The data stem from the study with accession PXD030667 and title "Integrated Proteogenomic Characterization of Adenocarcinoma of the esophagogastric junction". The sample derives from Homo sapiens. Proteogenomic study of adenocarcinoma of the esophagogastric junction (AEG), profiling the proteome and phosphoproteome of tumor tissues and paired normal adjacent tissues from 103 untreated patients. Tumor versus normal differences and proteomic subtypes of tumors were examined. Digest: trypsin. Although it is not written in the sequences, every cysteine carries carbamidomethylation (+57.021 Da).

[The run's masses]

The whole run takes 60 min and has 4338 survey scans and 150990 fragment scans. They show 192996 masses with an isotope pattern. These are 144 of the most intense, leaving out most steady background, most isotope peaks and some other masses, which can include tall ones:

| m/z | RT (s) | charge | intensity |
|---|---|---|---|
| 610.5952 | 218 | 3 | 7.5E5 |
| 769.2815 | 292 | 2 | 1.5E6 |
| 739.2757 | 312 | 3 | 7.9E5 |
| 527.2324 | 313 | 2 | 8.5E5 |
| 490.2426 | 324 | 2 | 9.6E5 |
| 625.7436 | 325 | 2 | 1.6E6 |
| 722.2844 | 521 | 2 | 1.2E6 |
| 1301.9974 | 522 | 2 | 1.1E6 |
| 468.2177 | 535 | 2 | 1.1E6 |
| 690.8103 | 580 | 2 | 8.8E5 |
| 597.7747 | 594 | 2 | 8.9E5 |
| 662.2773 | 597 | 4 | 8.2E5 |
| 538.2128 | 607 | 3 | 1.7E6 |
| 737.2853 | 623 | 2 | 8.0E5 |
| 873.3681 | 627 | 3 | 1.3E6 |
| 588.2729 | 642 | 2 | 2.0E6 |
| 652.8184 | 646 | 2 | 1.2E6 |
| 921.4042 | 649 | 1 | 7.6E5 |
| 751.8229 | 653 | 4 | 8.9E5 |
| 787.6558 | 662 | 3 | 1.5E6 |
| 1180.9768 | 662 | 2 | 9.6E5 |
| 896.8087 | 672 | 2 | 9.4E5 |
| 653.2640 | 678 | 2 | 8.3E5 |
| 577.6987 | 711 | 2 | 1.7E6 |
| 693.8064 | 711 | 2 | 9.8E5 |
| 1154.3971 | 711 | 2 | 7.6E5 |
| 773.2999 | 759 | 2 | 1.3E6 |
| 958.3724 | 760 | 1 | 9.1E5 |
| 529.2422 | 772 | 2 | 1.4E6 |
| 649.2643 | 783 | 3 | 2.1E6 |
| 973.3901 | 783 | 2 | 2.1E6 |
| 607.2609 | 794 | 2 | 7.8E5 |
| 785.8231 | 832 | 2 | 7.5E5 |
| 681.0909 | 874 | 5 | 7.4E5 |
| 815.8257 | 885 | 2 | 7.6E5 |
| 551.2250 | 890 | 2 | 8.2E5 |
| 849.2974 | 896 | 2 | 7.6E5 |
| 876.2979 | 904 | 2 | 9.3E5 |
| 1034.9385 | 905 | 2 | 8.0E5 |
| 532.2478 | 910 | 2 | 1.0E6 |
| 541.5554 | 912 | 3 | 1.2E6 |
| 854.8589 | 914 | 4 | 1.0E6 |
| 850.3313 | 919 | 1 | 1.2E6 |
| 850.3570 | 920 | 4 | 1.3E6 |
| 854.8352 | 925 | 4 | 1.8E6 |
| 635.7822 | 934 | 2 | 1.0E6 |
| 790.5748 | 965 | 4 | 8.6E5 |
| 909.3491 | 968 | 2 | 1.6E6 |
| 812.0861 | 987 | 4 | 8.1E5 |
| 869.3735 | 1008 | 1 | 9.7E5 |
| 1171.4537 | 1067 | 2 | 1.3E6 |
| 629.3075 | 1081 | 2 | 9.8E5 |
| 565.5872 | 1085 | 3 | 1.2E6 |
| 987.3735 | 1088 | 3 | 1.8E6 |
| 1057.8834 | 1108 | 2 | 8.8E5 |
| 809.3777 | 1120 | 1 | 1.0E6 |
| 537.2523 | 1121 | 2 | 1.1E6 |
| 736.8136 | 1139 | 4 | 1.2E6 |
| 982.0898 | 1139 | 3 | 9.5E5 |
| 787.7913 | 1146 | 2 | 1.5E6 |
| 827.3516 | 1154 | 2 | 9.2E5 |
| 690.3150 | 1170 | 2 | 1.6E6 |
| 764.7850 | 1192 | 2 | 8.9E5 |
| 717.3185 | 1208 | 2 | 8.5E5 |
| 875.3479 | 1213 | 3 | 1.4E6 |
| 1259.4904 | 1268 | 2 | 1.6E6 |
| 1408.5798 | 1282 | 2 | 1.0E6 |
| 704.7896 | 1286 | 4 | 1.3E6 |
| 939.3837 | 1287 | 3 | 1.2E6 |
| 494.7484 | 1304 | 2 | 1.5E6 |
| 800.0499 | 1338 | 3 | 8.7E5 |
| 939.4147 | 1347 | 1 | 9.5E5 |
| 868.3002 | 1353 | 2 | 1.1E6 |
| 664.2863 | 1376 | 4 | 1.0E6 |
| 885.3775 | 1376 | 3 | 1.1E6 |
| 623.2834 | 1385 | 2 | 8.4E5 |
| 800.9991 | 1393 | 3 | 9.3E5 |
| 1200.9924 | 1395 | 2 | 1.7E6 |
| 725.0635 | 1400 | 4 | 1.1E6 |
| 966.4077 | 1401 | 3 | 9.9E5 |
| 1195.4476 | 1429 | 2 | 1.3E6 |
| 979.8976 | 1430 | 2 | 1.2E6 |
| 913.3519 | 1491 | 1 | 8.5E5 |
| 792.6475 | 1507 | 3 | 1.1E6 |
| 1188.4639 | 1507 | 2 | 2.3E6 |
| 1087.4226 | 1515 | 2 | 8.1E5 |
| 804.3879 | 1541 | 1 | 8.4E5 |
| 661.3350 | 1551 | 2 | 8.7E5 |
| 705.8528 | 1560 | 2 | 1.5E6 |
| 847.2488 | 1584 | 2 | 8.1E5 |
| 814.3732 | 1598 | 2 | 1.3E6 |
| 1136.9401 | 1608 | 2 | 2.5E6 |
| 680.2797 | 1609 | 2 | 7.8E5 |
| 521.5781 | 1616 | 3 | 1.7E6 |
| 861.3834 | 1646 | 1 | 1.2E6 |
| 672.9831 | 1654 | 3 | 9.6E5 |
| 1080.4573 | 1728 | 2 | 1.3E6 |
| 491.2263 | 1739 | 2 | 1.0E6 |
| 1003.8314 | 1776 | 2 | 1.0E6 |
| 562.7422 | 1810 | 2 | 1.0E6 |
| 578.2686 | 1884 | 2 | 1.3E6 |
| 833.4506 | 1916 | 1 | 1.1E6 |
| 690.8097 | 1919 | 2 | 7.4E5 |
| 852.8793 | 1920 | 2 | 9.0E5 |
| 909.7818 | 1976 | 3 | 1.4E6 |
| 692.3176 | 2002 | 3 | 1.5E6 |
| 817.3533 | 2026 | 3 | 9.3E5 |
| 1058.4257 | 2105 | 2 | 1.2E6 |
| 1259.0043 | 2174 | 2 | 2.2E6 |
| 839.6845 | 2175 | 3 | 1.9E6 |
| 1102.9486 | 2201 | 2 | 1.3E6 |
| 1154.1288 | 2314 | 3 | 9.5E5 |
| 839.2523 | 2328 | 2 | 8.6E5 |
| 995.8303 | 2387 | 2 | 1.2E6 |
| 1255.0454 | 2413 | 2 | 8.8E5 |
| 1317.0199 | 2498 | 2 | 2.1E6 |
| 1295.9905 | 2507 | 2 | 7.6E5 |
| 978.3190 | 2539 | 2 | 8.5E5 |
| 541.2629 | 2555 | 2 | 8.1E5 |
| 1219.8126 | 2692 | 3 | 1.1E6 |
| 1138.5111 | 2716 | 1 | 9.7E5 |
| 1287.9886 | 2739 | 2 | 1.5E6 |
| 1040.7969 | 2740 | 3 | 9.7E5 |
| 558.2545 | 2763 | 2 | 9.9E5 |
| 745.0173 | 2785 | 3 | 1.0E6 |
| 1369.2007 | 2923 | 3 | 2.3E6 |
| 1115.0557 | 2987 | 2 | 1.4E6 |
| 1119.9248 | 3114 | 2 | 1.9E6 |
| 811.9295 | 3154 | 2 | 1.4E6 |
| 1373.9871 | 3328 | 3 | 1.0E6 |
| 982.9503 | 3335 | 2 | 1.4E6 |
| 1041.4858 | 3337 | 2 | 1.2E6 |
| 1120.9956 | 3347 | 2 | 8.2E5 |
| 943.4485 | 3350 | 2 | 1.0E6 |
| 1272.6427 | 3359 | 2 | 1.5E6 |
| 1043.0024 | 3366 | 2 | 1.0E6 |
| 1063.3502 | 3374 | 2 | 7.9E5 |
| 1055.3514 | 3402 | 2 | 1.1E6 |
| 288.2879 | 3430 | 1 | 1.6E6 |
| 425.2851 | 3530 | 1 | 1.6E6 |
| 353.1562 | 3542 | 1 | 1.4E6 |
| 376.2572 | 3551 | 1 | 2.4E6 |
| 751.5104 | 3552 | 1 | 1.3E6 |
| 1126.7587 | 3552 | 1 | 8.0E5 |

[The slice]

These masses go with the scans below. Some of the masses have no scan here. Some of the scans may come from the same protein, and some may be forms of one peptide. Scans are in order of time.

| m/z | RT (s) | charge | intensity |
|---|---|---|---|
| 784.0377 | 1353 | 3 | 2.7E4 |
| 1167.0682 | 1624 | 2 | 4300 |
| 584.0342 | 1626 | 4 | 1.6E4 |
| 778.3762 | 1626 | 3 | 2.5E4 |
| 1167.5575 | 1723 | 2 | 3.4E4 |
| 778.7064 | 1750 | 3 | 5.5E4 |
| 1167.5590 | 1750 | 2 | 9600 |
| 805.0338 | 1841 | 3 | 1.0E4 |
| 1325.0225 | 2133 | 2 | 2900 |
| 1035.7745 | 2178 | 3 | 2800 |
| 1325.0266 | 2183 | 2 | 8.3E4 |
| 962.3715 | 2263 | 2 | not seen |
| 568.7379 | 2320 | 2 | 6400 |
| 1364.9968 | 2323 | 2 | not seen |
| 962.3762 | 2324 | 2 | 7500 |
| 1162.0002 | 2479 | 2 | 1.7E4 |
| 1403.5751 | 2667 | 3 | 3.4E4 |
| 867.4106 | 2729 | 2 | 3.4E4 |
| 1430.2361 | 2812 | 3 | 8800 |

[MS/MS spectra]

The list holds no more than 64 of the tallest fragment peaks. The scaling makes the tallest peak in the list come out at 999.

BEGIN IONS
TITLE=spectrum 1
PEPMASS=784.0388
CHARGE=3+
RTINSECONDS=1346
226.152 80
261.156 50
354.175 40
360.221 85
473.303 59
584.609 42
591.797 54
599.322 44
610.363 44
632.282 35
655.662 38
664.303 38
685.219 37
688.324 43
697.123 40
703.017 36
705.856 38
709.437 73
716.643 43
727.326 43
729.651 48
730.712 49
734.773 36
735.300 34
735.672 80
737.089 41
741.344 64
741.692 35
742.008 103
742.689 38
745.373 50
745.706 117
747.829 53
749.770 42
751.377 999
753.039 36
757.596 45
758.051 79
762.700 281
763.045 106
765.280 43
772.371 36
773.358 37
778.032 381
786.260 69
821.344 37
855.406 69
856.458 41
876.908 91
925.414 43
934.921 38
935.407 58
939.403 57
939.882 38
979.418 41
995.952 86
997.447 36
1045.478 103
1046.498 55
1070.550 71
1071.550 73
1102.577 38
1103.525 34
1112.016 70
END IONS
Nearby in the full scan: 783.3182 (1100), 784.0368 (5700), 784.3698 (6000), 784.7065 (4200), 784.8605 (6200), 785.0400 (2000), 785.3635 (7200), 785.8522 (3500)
Explained peaks: 261.156: y2, 360.221: y3, 473.303: y4, 610.363: y5, 709.437: y6, 856.458: y7, 876.908: y15²⁺, 741.344: y20³⁺, 226.152: b2, 855.406: b9, 747.829: b14²⁺, 821.344: b15²⁺, 939.403: b17²⁺, 995.952: b18²⁺, 1045.478: b19²⁺, 591.797: y10-H2O²⁺, 925.414: y16-H2O²⁺, 772.371: b15-H3PO4²⁺, 751.377: precursor-H3PO4³⁺, 762.700: precursor-CH4SO³⁺, 778.032: precursor-H2O³⁺
Best candidate: KPSGLN(deam)GEAS(ph)KSQEM(ox)VHLVNK
Probability correct: 75%
Lower-ranked matches: another sequence or form (prob. 25%)

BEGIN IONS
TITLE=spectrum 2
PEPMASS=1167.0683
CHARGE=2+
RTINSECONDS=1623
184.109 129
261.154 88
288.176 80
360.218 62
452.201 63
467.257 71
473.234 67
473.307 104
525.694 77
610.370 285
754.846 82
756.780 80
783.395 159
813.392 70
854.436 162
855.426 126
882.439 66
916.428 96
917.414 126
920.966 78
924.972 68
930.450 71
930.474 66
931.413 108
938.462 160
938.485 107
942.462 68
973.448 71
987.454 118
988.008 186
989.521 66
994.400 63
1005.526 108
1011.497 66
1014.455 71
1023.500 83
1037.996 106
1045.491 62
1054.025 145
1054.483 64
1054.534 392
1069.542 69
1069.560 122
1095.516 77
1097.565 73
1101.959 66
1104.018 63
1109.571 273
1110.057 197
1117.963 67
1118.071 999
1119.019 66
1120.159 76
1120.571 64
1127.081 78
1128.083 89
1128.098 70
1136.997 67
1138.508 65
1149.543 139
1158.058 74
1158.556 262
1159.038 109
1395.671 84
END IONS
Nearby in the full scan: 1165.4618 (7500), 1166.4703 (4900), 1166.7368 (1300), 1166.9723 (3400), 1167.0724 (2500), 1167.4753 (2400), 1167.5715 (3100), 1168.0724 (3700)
Explained peaks: 261.154: y2, 360.218: y3, 473.307: y4, 610.370: y5, 1097.565: y9, 1054.483: y19²⁺, 783.395: b8, 854.436: b9, 1069.560: b11, 987.454: b18²⁺, 917.414: y16-NH3²⁺, 973.448: y17-H2O²⁺, 1005.526: y19-H3PO4²⁺, 1045.491: y19-H2O²⁺, 1054.025: y20-H3PO4²⁺, 1395.671: b14-H3PO4, 813.392: b16-H3PO4²⁺, 938.462: b18-H3PO4²⁺, 988.008: b19-H3PO4²⁺, 1118.071: precursor-H3PO4²⁺, 1158.058: precursor-H2O²⁺, 1158.556: precursor-NH3²⁺
Best candidate: KPSGLNGEASKS(ph)QEMVHLVNK
Probability correct: 85%
Lower-ranked matches: KPSGLNGEAS(ph)KSQEMVHLVNK (prob. 15%)
Localization is not certain.

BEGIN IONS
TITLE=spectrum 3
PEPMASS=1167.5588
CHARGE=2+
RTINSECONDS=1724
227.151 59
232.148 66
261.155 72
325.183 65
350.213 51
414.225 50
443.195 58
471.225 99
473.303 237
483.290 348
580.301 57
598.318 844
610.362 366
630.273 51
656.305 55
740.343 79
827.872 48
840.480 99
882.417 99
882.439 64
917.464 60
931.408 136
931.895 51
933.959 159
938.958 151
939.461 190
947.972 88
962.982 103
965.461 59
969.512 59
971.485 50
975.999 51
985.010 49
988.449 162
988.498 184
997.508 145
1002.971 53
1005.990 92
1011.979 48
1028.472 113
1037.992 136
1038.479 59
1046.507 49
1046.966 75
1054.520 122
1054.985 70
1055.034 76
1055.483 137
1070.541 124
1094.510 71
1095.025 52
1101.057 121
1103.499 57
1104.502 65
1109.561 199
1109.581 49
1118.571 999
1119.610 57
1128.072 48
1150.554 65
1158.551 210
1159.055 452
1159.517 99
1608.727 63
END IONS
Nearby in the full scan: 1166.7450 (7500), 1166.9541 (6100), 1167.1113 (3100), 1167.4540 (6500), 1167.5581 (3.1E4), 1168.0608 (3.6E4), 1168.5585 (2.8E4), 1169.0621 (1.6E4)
Compared with scan 2, this peptide measures about 0.98 Da heavier. The peaks in common include scan 2's y2, y4 and y5. Shifted by that mass, divided by the ion's charge: scan 2's y19²⁺ to 1054.985.
Explained peaks: 261.155: y2, 473.303: y4, 610.362: y5, 840.480: y7, 969.512: y8, 740.343: y12²⁺, 1054.985: y19²⁺, 1103.499: y20²⁺, 483.290: b5, 598.318: b6, 931.408: b17²⁺, 1094.510: b20²⁺, 933.959: y17-H3PO4²⁺, 1002.971: y18-NH3²⁺, 1005.990: y19-H3PO4²⁺, 1054.520: y20-H3PO4²⁺, 580.301: b6-H2O, 882.417: b17-H3PO4²⁺, 938.958: b18-H3PO4²⁺, 988.498: b19-H3PO4²⁺, 1028.472: b19-H2O²⁺, 1118.571: precursor-H3PO4²⁺, 1158.551: precursor-H2O²⁺, 1159.055: precursor-NH3²⁺, 939.461: b18-H3PO4²⁺ 13C, 1055.483: y19²⁺ 13C
Best candidate: KPSGLN(deam)GEAS(ph)KSQEMVHLVNK
Probability correct: 80%
Lower-ranked matches: another sequence or form (prob. 20%)

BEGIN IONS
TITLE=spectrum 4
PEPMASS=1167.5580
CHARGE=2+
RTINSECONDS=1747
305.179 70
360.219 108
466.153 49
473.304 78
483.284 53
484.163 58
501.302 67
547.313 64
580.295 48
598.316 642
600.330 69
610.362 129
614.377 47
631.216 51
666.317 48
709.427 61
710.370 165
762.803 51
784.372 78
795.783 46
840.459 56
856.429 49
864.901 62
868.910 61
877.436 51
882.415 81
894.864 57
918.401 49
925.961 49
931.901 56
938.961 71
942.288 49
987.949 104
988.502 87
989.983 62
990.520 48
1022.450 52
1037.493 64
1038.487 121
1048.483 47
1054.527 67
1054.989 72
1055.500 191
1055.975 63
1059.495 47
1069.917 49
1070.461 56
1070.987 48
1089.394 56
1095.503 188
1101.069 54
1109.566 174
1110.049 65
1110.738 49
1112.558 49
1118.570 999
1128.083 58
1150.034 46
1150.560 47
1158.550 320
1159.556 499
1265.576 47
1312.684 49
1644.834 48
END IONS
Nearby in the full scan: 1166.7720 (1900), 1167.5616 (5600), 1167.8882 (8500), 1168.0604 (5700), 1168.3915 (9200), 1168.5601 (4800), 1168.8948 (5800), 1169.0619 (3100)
Relative to scan 2, this peptide measures about 0.98 Da heavier. The peaks in common include that scan's y3, y4 and y5. Moved by the same mass, divided by the ion's charge: scan 2's b8 to 784.372, b18²⁺ to 987.949, y19²⁺ to 1054.989.
Explained peaks: 360.219: y3, 473.304: y4, 610.362: y5, 709.427: y6, 840.459: y7, 1312.684: y11, 868.910: y15²⁺, 1054.989: y19²⁺, 483.284: b5, 598.316: b6, 784.372: b8, 987.949: b18²⁺, 1037.493: b19²⁺, 877.436: y16-H3PO4²⁺, 1054.527: y20-H3PO4²⁺, 580.295: b6-H2O, 882.415: b17-H3PO4²⁺, 938.961: b18-H3PO4²⁺, 988.502: b19-H3PO4²⁺, 1118.570: precursor-H3PO4²⁺, 1158.550: precursor-H2O²⁺
Best candidate: KPSGLN(deam)GEAS(ph)KSQEMVHLVNK
Probability correct: 90%

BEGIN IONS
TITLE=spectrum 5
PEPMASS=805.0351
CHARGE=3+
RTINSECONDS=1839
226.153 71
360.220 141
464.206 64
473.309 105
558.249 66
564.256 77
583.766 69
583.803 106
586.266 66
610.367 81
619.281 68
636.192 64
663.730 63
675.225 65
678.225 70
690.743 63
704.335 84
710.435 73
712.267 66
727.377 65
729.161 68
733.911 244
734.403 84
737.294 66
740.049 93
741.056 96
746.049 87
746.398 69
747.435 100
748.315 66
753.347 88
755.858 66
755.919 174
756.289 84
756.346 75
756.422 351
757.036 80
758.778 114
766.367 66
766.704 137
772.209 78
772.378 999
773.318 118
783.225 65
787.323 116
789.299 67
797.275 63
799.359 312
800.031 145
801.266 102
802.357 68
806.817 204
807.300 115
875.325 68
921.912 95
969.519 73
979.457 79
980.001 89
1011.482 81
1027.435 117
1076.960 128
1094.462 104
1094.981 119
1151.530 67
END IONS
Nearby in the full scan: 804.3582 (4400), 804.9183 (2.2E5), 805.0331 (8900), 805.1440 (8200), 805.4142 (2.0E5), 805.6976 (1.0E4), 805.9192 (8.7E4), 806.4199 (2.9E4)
Relative to scan 2, this peptide measures about 79.96 Da heavier. Recurring here: scan 2's y3, y4 and y5. Shifted by that mass, divided by the ion's charge: that scan's b18²⁺ to 1027.435, y19²⁺ to 1094.462.
Explained peaks: 360.220: y3, 473.309: y4, 610.367: y5, 969.519: y8, 1094.462: y19²⁺, 226.153: b2, 787.323: b14²⁺, 1027.435: b18²⁺, 1076.960: b19²⁺, 583.803: y10-H3PO4²⁺, 766.367: b8-NH3, 921.912: b17-H3PO4²⁺, 772.378: precursor-H3PO4³⁺, 799.359: precursor-NH3³⁺
Best candidate: KPSGLNGEAS(ph)KS(ph)QEMVHLVNK
Probability correct: 75%
Lower-ranked matches: KPS(ph)GLNGEASKS(ph)QEMVHLVNK (prob. 10%); another sequence or form (prob. 15%)
Localization is not certain.

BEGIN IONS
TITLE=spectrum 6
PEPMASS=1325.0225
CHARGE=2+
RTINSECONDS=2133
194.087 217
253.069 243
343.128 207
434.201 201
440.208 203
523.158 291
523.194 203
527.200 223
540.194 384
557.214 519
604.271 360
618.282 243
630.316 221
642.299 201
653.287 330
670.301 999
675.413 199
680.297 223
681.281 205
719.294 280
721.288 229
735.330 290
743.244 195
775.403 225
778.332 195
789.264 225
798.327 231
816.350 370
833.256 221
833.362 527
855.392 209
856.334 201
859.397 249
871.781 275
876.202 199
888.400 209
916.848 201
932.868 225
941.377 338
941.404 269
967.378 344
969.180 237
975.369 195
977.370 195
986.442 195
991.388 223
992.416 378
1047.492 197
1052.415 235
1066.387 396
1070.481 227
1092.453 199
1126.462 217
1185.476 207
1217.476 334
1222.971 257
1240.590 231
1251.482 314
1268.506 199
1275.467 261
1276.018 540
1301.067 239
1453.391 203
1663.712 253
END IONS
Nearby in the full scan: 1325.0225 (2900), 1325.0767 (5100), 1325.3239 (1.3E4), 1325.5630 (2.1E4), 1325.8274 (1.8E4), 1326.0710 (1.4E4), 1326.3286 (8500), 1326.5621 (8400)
Explained peaks: 789.264: y7, 975.369: y9, 1217.476: y22²⁺, 557.214: b5, 670.301: b6, 833.362: b7, 604.271: y6-H3PO4, 778.332: y8-H3PO4, 992.416: y10-H3PO4, 941.377: y18-H3PO4²⁺, 540.194: b5-NH3, 1276.018: precursor-H3PO4²⁺
Best candidate: TNPEDIYPSNPTDDDVSSGSSS(ph)ER
Probability correct: 45%
Lower-ranked matches: TNPEDIYPSNPTDDDVSSGSS(ph)SER (prob. 20%); TNPEDIYPSNPTDDDVSSGS(ph)SSER (prob. 20%); another sequence or form (prob. 15%)
Localization is not certain.

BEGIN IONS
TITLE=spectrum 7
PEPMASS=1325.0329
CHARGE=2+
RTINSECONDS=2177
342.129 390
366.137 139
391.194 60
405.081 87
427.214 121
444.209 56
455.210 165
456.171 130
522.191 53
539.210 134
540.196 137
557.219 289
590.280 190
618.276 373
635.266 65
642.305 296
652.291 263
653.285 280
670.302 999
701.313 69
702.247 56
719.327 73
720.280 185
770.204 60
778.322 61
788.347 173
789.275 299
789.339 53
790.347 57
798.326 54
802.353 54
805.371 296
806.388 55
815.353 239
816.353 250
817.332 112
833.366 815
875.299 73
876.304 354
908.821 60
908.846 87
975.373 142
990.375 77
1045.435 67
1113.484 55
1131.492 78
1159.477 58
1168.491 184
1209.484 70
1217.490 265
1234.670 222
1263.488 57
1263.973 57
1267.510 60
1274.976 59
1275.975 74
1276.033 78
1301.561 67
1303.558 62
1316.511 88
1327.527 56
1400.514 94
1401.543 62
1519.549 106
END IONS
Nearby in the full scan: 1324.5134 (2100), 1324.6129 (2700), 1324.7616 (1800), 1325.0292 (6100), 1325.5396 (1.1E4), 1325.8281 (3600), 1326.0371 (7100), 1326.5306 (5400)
Explained peaks: 391.194: y3, 702.247: y6, 789.275: y7, 876.304: y8, 975.373: y9, 908.846: y17²⁺, 990.375: y18²⁺, 557.219: b5, 670.302: b6, 833.366: b7, 1131.492: b10, 1168.491: y22-H3PO4²⁺, 539.210: b5-H2O, 540.196: b5-NH3, 652.291: b6-H2O, 815.353: b7-H2O, 1113.484: b10-H2O, 642.305: a6, 805.371: a7, 1276.033: precursor-H3PO4²⁺, 1316.511: precursor-NH3²⁺, 342.129: int(PED), 455.210: int(PEDI), 456.171: int(NPED), 618.276: int(PEDIY), 816.353: b7-H2O 13C
Best candidate: TNPEDIYPSNPTDDDVSSGSS(ph)SER
Probability correct: 55%
Lower-ranked matches: TNPEDIYPSNPTDDDVSSGS(ph)SSER (prob. 25%); TNPEDIYPSNPTDDDVSSGSSS(ph)ER (prob. 10%)
Localization is not certain.

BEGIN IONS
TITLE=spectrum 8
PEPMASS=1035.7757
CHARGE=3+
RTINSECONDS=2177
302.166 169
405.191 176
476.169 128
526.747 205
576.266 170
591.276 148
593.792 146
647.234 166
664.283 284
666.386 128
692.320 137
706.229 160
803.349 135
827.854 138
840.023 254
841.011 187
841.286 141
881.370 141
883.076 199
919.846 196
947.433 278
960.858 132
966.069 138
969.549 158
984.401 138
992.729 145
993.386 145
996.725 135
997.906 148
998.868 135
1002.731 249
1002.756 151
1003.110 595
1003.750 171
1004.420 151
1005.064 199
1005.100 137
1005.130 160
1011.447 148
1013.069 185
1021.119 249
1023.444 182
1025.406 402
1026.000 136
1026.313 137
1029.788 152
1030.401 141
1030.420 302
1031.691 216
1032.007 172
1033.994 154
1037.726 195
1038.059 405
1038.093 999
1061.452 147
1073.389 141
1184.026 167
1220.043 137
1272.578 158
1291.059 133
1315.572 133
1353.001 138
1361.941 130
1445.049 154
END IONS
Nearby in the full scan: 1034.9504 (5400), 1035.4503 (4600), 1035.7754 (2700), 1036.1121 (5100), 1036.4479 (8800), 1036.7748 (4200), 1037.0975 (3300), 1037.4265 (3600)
Explained peaks: 591.276: y5, 692.320: y6, 1004.420: b8, 881.370: b15-H2O²⁺, 947.433: b17-H3PO4²⁺, 1011.447: b18-H3PO4²⁺, 1003.110: precursor-H3PO4³⁺, 1029.788: precursor-H2O³⁺
Best candidate: S(ph)QEMVHLVNKESSETPDQFM(ox)TADETR
Probability correct: 50%
Lower-ranked matches: another sequence or form (prob. 50%)

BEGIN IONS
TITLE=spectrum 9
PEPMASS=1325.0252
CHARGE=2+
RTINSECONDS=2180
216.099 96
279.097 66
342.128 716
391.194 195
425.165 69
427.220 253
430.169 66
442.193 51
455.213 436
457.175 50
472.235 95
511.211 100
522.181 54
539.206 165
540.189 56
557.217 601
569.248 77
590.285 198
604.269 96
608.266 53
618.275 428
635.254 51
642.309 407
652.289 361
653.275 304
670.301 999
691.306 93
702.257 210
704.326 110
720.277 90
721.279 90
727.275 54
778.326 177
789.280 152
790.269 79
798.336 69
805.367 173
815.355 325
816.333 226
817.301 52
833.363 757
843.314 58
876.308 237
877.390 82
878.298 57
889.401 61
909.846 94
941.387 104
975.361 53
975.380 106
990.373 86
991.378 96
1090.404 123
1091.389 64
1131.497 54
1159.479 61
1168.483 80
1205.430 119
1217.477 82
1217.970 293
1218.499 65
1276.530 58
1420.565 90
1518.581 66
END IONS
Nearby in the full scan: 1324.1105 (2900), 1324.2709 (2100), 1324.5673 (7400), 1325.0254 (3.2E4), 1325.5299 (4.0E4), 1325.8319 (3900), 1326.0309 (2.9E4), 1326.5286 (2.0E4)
Explained peaks: 391.194: y3, 702.257: y6, 789.280: y7, 876.308: y8, 975.380: y9, 1090.404: y10, 1205.430: y11, 1518.581: y14, 990.373: y18²⁺, 1217.477: y22²⁺, 216.099: b2, 442.193: b4, 557.217: b5, 670.301: b6, 833.363: b7, 1131.497: b10, 604.269: y6-H3PO4, 691.306: y7-H3PO4, 778.326: y8-H3PO4, 877.390: y9-H3PO4, 1420.565: y14-H3PO4, 941.387: y18-H3PO4²⁺, 1168.483: y22-H3PO4²⁺, 425.165: b4-NH3, 539.206: b5-H2O, 540.189: b5-NH3, 652.289: b6-H2O, 653.275: b6-NH3, 815.355: b7-H2O, 816.333: b7-NH3, 642.309: a6, 805.367: a7, 342.128: int(PED), 455.213: int(PEDI), 618.275: int(PEDIY)
Best candidate: TNPEDIYPSNPTDDDVSSGSS(ph)SER
Probability correct: 60%
Lower-ranked matches: TNPEDIYPSNPTDDDVSSGS(ph)SSER (prob. 35%)
Localization is not certain.

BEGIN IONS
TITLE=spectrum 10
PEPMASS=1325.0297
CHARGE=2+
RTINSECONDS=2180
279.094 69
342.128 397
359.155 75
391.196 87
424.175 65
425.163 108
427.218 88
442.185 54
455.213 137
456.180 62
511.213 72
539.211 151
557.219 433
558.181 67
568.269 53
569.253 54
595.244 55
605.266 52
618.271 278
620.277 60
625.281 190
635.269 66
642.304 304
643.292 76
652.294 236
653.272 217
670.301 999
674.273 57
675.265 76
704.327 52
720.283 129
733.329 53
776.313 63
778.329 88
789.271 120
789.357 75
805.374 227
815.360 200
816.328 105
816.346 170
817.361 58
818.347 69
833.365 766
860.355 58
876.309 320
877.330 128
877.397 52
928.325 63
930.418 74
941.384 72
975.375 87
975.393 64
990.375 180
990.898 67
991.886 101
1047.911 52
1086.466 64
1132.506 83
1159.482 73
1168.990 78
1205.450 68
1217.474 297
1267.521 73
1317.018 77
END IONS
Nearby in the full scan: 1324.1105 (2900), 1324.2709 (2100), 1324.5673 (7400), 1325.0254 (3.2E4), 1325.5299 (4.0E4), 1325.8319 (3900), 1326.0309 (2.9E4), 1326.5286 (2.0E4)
Explained peaks: 391.196: y3, 789.271: y7, 876.309: y8, 975.375: y9, 990.375: y18²⁺, 1217.474: y22²⁺, 442.185: b4, 557.219: b5, 670.301: b6, 833.365: b7, 930.418: b8, 778.329: y8-H3PO4, 877.397: y9-H3PO4, 941.384: y18-H3PO4²⁺, 424.175: b4-H2O, 425.163: b4-NH3, 539.211: b5-H2O, 652.294: b6-H2O, 653.272: b6-NH3, 815.360: b7-H2O, 816.346: b7-NH3, 642.304: a6, 805.374: a7, 342.128: int(PED), 455.213: int(PEDI), 618.271: int(PEDIY)
Best candidate: TNPEDIYPSNPTDDDVSSGSS(ph)SER
Probability correct: 45%
Lower-ranked matches: TNPEDIYPSNPTDDDVSSGS(ph)SSER (prob. 20%); TNPEDIYPSNPTDDDVSSGSSS(ph)ER (prob. 15%); TNPEDIYPSNPTDDDVSS(ph)GSSSER (prob. 10%)
Localization is not certain.

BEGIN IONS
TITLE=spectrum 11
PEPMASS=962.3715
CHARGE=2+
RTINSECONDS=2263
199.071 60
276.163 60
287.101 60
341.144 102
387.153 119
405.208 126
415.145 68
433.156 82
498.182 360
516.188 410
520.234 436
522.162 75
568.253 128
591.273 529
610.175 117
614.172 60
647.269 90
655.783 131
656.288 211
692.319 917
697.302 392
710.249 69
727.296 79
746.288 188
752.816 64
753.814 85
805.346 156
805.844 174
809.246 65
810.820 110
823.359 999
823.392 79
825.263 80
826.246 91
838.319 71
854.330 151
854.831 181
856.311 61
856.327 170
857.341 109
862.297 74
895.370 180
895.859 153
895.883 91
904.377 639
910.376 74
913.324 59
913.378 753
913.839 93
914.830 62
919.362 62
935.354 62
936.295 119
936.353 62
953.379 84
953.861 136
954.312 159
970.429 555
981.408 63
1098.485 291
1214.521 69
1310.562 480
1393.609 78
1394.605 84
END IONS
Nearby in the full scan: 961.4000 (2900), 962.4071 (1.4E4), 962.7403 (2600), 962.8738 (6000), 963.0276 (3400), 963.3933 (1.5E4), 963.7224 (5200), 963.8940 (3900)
Explained peaks: 276.163: y2, 405.208: y3, 520.234: y4, 591.273: y5, 692.319: y6, 823.359: y7, 970.429: y8, 1098.485: y9, 1310.562: y11, 655.783: y11²⁺, 746.288: y12²⁺, 810.820: y13²⁺, 854.330: y14²⁺, 433.156: b4, 614.172: b5, 826.246: b7, 954.312: b8, 805.346: y7-H2O, 647.269: y11-NH3²⁺, 1393.609: y12-H3PO4, 697.302: y12-H3PO4²⁺, 199.071: b2-H2O, 415.145: b4-H2O, 516.188: b5-H3PO4, 856.327: b8-H3PO4, 936.295: b8-H2O, 913.378: precursor-H3PO4²⁺, 953.861: precursor-NH3²⁺, 341.144: int(PDQ), 522.162: int(T(ph)PDQ), 854.831: y14²⁺ 13C, 1394.605: y12-H3PO4 13C
Best candidate: ESSET(ph)PDQFMTADETR
Probability correct: 99%

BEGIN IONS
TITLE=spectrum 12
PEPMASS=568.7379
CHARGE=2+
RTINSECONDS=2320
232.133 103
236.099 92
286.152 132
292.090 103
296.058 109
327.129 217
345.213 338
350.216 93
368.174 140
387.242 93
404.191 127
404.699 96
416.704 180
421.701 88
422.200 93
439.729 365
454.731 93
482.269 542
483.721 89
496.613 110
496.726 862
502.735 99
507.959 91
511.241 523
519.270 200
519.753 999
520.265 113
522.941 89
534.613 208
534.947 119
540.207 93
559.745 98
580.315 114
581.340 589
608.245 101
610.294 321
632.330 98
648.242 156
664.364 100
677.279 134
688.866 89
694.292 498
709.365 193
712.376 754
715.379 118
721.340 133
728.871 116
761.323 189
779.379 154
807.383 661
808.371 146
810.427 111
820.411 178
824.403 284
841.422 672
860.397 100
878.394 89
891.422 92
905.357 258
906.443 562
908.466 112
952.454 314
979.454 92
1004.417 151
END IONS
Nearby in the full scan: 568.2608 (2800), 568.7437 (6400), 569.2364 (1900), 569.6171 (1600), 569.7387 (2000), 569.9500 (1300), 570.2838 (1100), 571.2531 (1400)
Explained peaks: 232.133: y2, 345.213: y3, 482.269: y4, 581.340: y5, 712.376: y6, 841.422: y7, 905.357: b7, 1004.417: b8, 824.403: y7-NH3, 952.454: y8-NH3, 327.129: b3-H3PO4, 694.292: b6-H3PO4, 807.383: b7-H3PO4, 404.191: b7-H3PO4²⁺, 906.443: b8-H3PO4, 519.753: precursor-H3PO4²⁺, 559.745: precursor-H2O²⁺, 350.216: int(VHL), 368.174: int(MVH)
Best candidate: S(ph)QEMVHLVN
Probability correct: 99%

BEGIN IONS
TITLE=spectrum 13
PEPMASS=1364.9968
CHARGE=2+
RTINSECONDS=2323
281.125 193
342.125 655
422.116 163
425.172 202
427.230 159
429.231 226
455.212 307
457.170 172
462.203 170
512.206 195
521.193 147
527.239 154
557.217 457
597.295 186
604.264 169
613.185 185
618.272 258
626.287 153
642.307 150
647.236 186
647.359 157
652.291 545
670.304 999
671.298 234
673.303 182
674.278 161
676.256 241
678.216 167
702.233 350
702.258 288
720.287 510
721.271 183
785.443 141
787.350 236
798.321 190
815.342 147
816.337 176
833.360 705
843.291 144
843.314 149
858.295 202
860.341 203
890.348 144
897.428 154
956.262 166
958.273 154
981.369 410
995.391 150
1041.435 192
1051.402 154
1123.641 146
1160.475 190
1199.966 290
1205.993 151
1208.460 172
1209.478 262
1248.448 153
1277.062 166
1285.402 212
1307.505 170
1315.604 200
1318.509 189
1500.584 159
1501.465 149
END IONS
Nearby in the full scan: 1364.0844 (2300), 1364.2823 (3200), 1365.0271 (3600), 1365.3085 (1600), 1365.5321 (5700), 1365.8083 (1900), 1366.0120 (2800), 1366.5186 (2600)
Explained peaks: 702.233: y6, 956.262: y8, 1285.402: y11, 1501.465: y13, 557.217: b5, 670.304: b6, 833.360: b7, 604.264: y6-H3PO4, 858.295: y8-H3PO4, 702.258: y13-H3PO4²⁺, 981.369: y18-H3PO4²⁺, 1208.460: y22-H3PO4²⁺, 1248.448: y22-H2O²⁺, 425.172: b4-NH3, 652.291: b6-H2O, 815.342: b7-H2O, 816.337: b7-NH3, 642.307: a6, 342.125: int(PED), 455.212: int(PEDI), 618.272: int(PEDIY)
Best candidate: TNPEDIYPSNPTDDDVS(ph)SGSSS(ph)ER
Probability correct: 25%
Lower-ranked matches: TNPEDIYPSNPTDDDVSS(ph)GSSS(ph)ER (prob. 20%); TNPEDIYPSNPTDDDVS(ph)SGSS(ph)SER (prob. 10%); TNPEDIYPSNPTDDDVS(ph)SGS(ph)SSER (prob. 10%); another sequence or form (prob. 35%)
Localization is not certain.

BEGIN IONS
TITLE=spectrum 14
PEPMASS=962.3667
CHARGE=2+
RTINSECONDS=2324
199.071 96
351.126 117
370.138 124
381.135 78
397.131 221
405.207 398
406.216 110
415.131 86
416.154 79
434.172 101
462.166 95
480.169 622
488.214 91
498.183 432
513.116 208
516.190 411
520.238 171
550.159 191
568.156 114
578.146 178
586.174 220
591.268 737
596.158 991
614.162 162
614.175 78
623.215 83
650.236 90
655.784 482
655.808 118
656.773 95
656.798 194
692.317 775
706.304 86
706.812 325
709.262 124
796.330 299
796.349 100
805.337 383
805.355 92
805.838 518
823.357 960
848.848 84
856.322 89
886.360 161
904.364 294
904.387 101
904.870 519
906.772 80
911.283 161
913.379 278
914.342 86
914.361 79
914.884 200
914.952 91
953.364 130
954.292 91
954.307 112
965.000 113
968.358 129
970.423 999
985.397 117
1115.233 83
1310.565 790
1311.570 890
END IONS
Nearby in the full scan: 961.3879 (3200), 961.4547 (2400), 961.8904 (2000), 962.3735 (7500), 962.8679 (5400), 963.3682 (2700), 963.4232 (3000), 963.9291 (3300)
Same precursor as scan 11. A modification may sit on another residue here, which would move the fragments between the two sites. The peaks in common include scan 11's y3, y4, y5, y6, y7, y8, y11 and y11²⁺.
Explained peaks: 405.207: y3, 520.238: y4, 591.268: y5, 692.317: y6, 823.357: y7, 970.423: y8, 1310.565: y11, 655.784: y11²⁺, 706.304: y12²⁺, 513.116: b4, 614.175: b5, 954.307: b8, 805.355: y7-H2O, 805.337: y14-H3PO4²⁺, 848.848: y15-H3PO4²⁺, 199.071: b2-H2O, 516.190: b5-H3PO4, 596.158: b5-H2O, 856.322: b8-H3PO4, 586.174: a5, 913.379: precursor-H3PO4²⁺, 953.364: precursor-H2O²⁺, 488.214: int(PDQF), 805.838: y14-H3PO4²⁺ 13C, 1311.570: y11 13C
Best candidate: ESS(ph)ETPDQFMTADETR
Probability correct: 60%
Lower-ranked matches: ESSET(ph)PDQFMTADETR (prob. 25%); ES(ph)SETPDQFMTADETR (prob. 15%)
Localization is not certain.

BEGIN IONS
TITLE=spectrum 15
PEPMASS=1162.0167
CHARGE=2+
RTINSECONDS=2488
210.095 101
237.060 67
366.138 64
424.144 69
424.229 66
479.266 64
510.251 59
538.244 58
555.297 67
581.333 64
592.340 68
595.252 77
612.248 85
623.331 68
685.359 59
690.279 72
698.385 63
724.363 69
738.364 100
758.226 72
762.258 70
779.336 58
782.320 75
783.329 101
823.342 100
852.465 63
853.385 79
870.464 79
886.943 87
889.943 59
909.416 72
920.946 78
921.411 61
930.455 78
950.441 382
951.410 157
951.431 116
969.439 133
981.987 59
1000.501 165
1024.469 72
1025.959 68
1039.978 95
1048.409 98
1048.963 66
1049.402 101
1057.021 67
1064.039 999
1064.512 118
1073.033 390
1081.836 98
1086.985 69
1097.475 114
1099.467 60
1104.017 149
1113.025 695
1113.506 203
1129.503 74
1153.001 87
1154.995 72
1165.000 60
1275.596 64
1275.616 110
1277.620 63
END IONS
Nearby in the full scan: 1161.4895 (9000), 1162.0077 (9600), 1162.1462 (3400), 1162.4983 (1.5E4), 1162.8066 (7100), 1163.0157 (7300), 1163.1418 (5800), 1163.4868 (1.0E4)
Explained peaks: 538.244: y4, 782.320: y6, 1275.616: y11, 595.252: b5, 762.258: b6, 1048.409: b9, 951.410: y8-NH3, 950.441: b9-H3PO4, 1039.978: b19-H3PO4²⁺, 1113.025: precursor-H3PO4²⁺, 1153.001: precursor-H2O²⁺
Best candidate: RLS(ph)SAS(ph)TGKPPLSVEDDFEK
Probability correct: 30%
Lower-ranked matches: RLSS(ph)AS(ph)TGKPPLSVEDDFEK (prob. 30%); RLS(ph)S(ph)ASTGKPPLSVEDDFEK (prob. 15%); another sequence or form (prob. 25%)
Localization is not certain.

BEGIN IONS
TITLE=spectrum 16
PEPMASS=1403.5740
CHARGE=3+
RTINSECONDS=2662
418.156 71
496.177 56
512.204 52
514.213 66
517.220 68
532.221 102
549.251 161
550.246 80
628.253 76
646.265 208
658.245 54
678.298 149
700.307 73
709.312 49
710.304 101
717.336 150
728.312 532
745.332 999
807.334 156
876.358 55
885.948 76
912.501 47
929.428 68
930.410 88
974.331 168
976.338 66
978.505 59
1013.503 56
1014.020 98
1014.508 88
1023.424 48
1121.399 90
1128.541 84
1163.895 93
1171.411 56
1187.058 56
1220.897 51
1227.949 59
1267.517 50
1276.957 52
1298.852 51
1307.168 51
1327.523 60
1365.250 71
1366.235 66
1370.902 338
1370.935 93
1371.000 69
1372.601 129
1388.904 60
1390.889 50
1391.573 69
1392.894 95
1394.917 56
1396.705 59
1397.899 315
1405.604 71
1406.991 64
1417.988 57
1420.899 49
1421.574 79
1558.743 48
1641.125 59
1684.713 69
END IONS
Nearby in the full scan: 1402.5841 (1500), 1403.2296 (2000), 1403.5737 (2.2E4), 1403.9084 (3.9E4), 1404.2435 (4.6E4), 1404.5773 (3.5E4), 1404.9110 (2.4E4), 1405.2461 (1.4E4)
Explained peaks: 549.251: y5, 678.298: y6, 807.334: y7, 974.331: y8, 1121.399: y9, 1276.957: y22²⁺, 532.221: b5, 646.265: b6, 745.332: b7, 929.428: b9, 1013.503: b20²⁺, 1128.541: b22²⁺, 876.358: y8-H3PO4, 1023.424: y9-H3PO4, 1171.411: y21-H3PO4²⁺, 1227.949: y22-H3PO4²⁺, 514.213: b5-H2O, 628.253: b6-H2O, 728.312: b7-NH3, 717.336: a7, 1370.902: precursor-H3PO4³⁺, 1397.899: precursor-NH3³⁺, 418.156: int(SSEN)
Best candidate: VESSENVPSPTHPPVVINAADDDEDDDDQFS(ph)EEGDETK
Probability correct: 90%

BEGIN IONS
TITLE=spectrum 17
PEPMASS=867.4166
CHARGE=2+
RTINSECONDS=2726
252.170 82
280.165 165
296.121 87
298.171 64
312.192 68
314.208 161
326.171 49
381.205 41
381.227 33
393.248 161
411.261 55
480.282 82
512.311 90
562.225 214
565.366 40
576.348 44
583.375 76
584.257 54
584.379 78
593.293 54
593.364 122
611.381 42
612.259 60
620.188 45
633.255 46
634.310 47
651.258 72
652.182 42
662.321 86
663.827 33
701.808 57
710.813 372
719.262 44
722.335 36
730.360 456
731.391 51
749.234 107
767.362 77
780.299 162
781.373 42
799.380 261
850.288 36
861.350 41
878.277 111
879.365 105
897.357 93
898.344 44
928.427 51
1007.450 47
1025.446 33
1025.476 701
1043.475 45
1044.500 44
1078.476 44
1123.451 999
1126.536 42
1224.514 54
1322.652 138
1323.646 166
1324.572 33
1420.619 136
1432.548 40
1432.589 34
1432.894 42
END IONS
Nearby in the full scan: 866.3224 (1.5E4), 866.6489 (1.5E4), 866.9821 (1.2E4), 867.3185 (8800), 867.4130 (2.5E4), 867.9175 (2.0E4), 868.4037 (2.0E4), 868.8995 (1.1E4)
Explained peaks: 730.360: y6, 897.357: y7, 1123.451: y9, 562.225: y9²⁺, 1420.619: y12, 710.813: y12²⁺, 767.362: y13²⁺, 314.208: b3, 411.261: b4, 512.311: b5, 611.381: b6, 799.380: y7-H3PO4, 879.365: y7-H2O, 928.427: y8-H3PO4, 1025.476: y9-H3PO4, 1322.652: y12-H3PO4, 701.808: y12-H2O²⁺, 393.248: b4-H2O, 593.364: b6-H2O, 583.375: a6, 312.192: int(LPT), 326.171: int(VPE), 584.257: int(PEEEV), 749.234: int(PES(ph)PEE), 1323.646: y12-H3PO4 13C
Best candidate: TVLPTVPES(ph)PEEEVK
Probability correct: 99%

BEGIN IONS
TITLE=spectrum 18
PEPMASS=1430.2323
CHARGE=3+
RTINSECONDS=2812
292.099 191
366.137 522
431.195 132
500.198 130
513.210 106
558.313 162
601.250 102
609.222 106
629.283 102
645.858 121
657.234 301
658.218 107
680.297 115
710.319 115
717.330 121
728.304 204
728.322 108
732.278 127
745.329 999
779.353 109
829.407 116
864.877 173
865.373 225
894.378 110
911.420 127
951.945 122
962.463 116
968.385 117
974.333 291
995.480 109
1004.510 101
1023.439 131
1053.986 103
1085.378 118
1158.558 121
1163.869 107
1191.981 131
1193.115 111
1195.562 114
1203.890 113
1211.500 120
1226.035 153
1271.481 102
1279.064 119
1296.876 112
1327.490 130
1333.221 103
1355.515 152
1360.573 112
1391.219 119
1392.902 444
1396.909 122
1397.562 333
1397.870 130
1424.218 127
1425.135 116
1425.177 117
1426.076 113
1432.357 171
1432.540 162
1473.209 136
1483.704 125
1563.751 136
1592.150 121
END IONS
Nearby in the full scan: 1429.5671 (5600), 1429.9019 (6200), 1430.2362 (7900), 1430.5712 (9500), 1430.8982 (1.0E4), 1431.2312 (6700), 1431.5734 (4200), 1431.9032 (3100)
Explained peaks: 974.333: y8, 1592.150: y28²⁺, 745.329: b7, 1226.035: b23²⁺, 1023.439: y9-H3PO4, 728.304: b7-NH3, 911.420: b9-H3PO4, 1004.510: b20-H3PO4²⁺, 1397.562: precursor-H3PO4³⁺, 1424.218: precursor-H2O³⁺
Best candidate: VESSENVPS(ph)PTHPPVVINAADDDEDDDDQFSEEGDET(ph)K
Probability correct: 40%
Lower-ranked matches: VESSENVPS(ph)PTHPPVVINAADDDEDDDDQFS(ph)EEGDETK (prob. 15%); another sequence or form (prob. 45%)
Localization is not certain.

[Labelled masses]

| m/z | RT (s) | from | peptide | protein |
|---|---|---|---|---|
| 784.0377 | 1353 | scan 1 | KPSGLN(deam)GEAS(ph)KSQEM(ox)VHLVNK (uncertain) | CD44, if the peptide is right |
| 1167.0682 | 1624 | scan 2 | KPSGLNGEASKS(ph)QEMVHLVNK (site uncertain) | CD44 |
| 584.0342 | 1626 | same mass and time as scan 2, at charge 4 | KPSGLNGEASKS(ph)QEMVHLVNK (site uncertain) | CD44 |
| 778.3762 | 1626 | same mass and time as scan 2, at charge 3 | KPSGLNGEASKS(ph)QEMVHLVNK (site uncertain) | CD44 |
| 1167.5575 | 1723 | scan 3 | KPSGLN(deam)GEAS(ph)KSQEMVHLVNK (uncertain) | CD44, if the peptide is right |
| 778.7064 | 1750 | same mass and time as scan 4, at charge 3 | KPSGLN(deam)GEAS(ph)KSQEMVHLVNK | CD44 |
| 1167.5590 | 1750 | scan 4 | KPSGLN(deam)GEAS(ph)KSQEMVHLVNK | CD44 |
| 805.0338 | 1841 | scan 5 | KPSGLNGEAS(ph)KS(ph)QEMVHLVNK (site uncertain) | CD44 |
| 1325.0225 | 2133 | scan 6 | TNPEDIYPSNPTDDDVSSGSSS(ph)ER (site uncertain) | CD44 |
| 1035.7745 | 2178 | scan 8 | S(ph)QEMVHLVNKESSETPDQFM(ox)TADETR (uncertain) | CD44, if the peptide is right |
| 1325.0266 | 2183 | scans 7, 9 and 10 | TNPEDIYPSNPTDDDVSSGSS(ph)SER (site uncertain) | CD44 |
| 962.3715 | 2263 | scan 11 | ESSET(ph)PDQFMTADETR | CD44 |
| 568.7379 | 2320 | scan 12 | S(ph)QEMVHLVN | CD44 |
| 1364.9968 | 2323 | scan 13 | TNPEDIYPSNPTDDDVS(ph)SGSSS(ph)ER (only a guess) | CD44, if the peptide is right |
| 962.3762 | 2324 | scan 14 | ESS(ph)ETPDQFMTADETR (site uncertain) | CD44 |
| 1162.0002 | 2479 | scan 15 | RLS(ph)SAS(ph)TGKPPLSVEDDFEK (only a guess) | ZC3H11A (or a close relative), if the peptide is right |
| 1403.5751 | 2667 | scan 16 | VESSENVPSPTHPPVVINAADDDEDDDDQFS(ph)EEGDETK | ZC3H11A |
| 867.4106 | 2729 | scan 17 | TVLPTVPES(ph)PEEEVK | ZC3H11A |
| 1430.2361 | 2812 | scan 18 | VESSENVPS(ph)PTHPPVVINAADDDEDDDDQFSEEGDET(ph)K (only a guess) | ZC3H11A, if the peptide is right |

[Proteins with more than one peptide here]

- Scans 2, 4, 5, 6, 7, 9, 10, 11, 12 and 14: 4 peptides of CD44 antigen (CD44, P16070). These scans cover residues 163-186 and 695-731 of its 742 residues. Scans 1, 3, 8 and 13 may belong here too.
- Scans 16 and 17: 2 peptides of Zinc finger CCCH domain-containing protein 11A (ZC3H11A, O75152). These scans cover residues 100-114 and 141-178 of its 810 residues. Scans 15 and 18 may belong here too.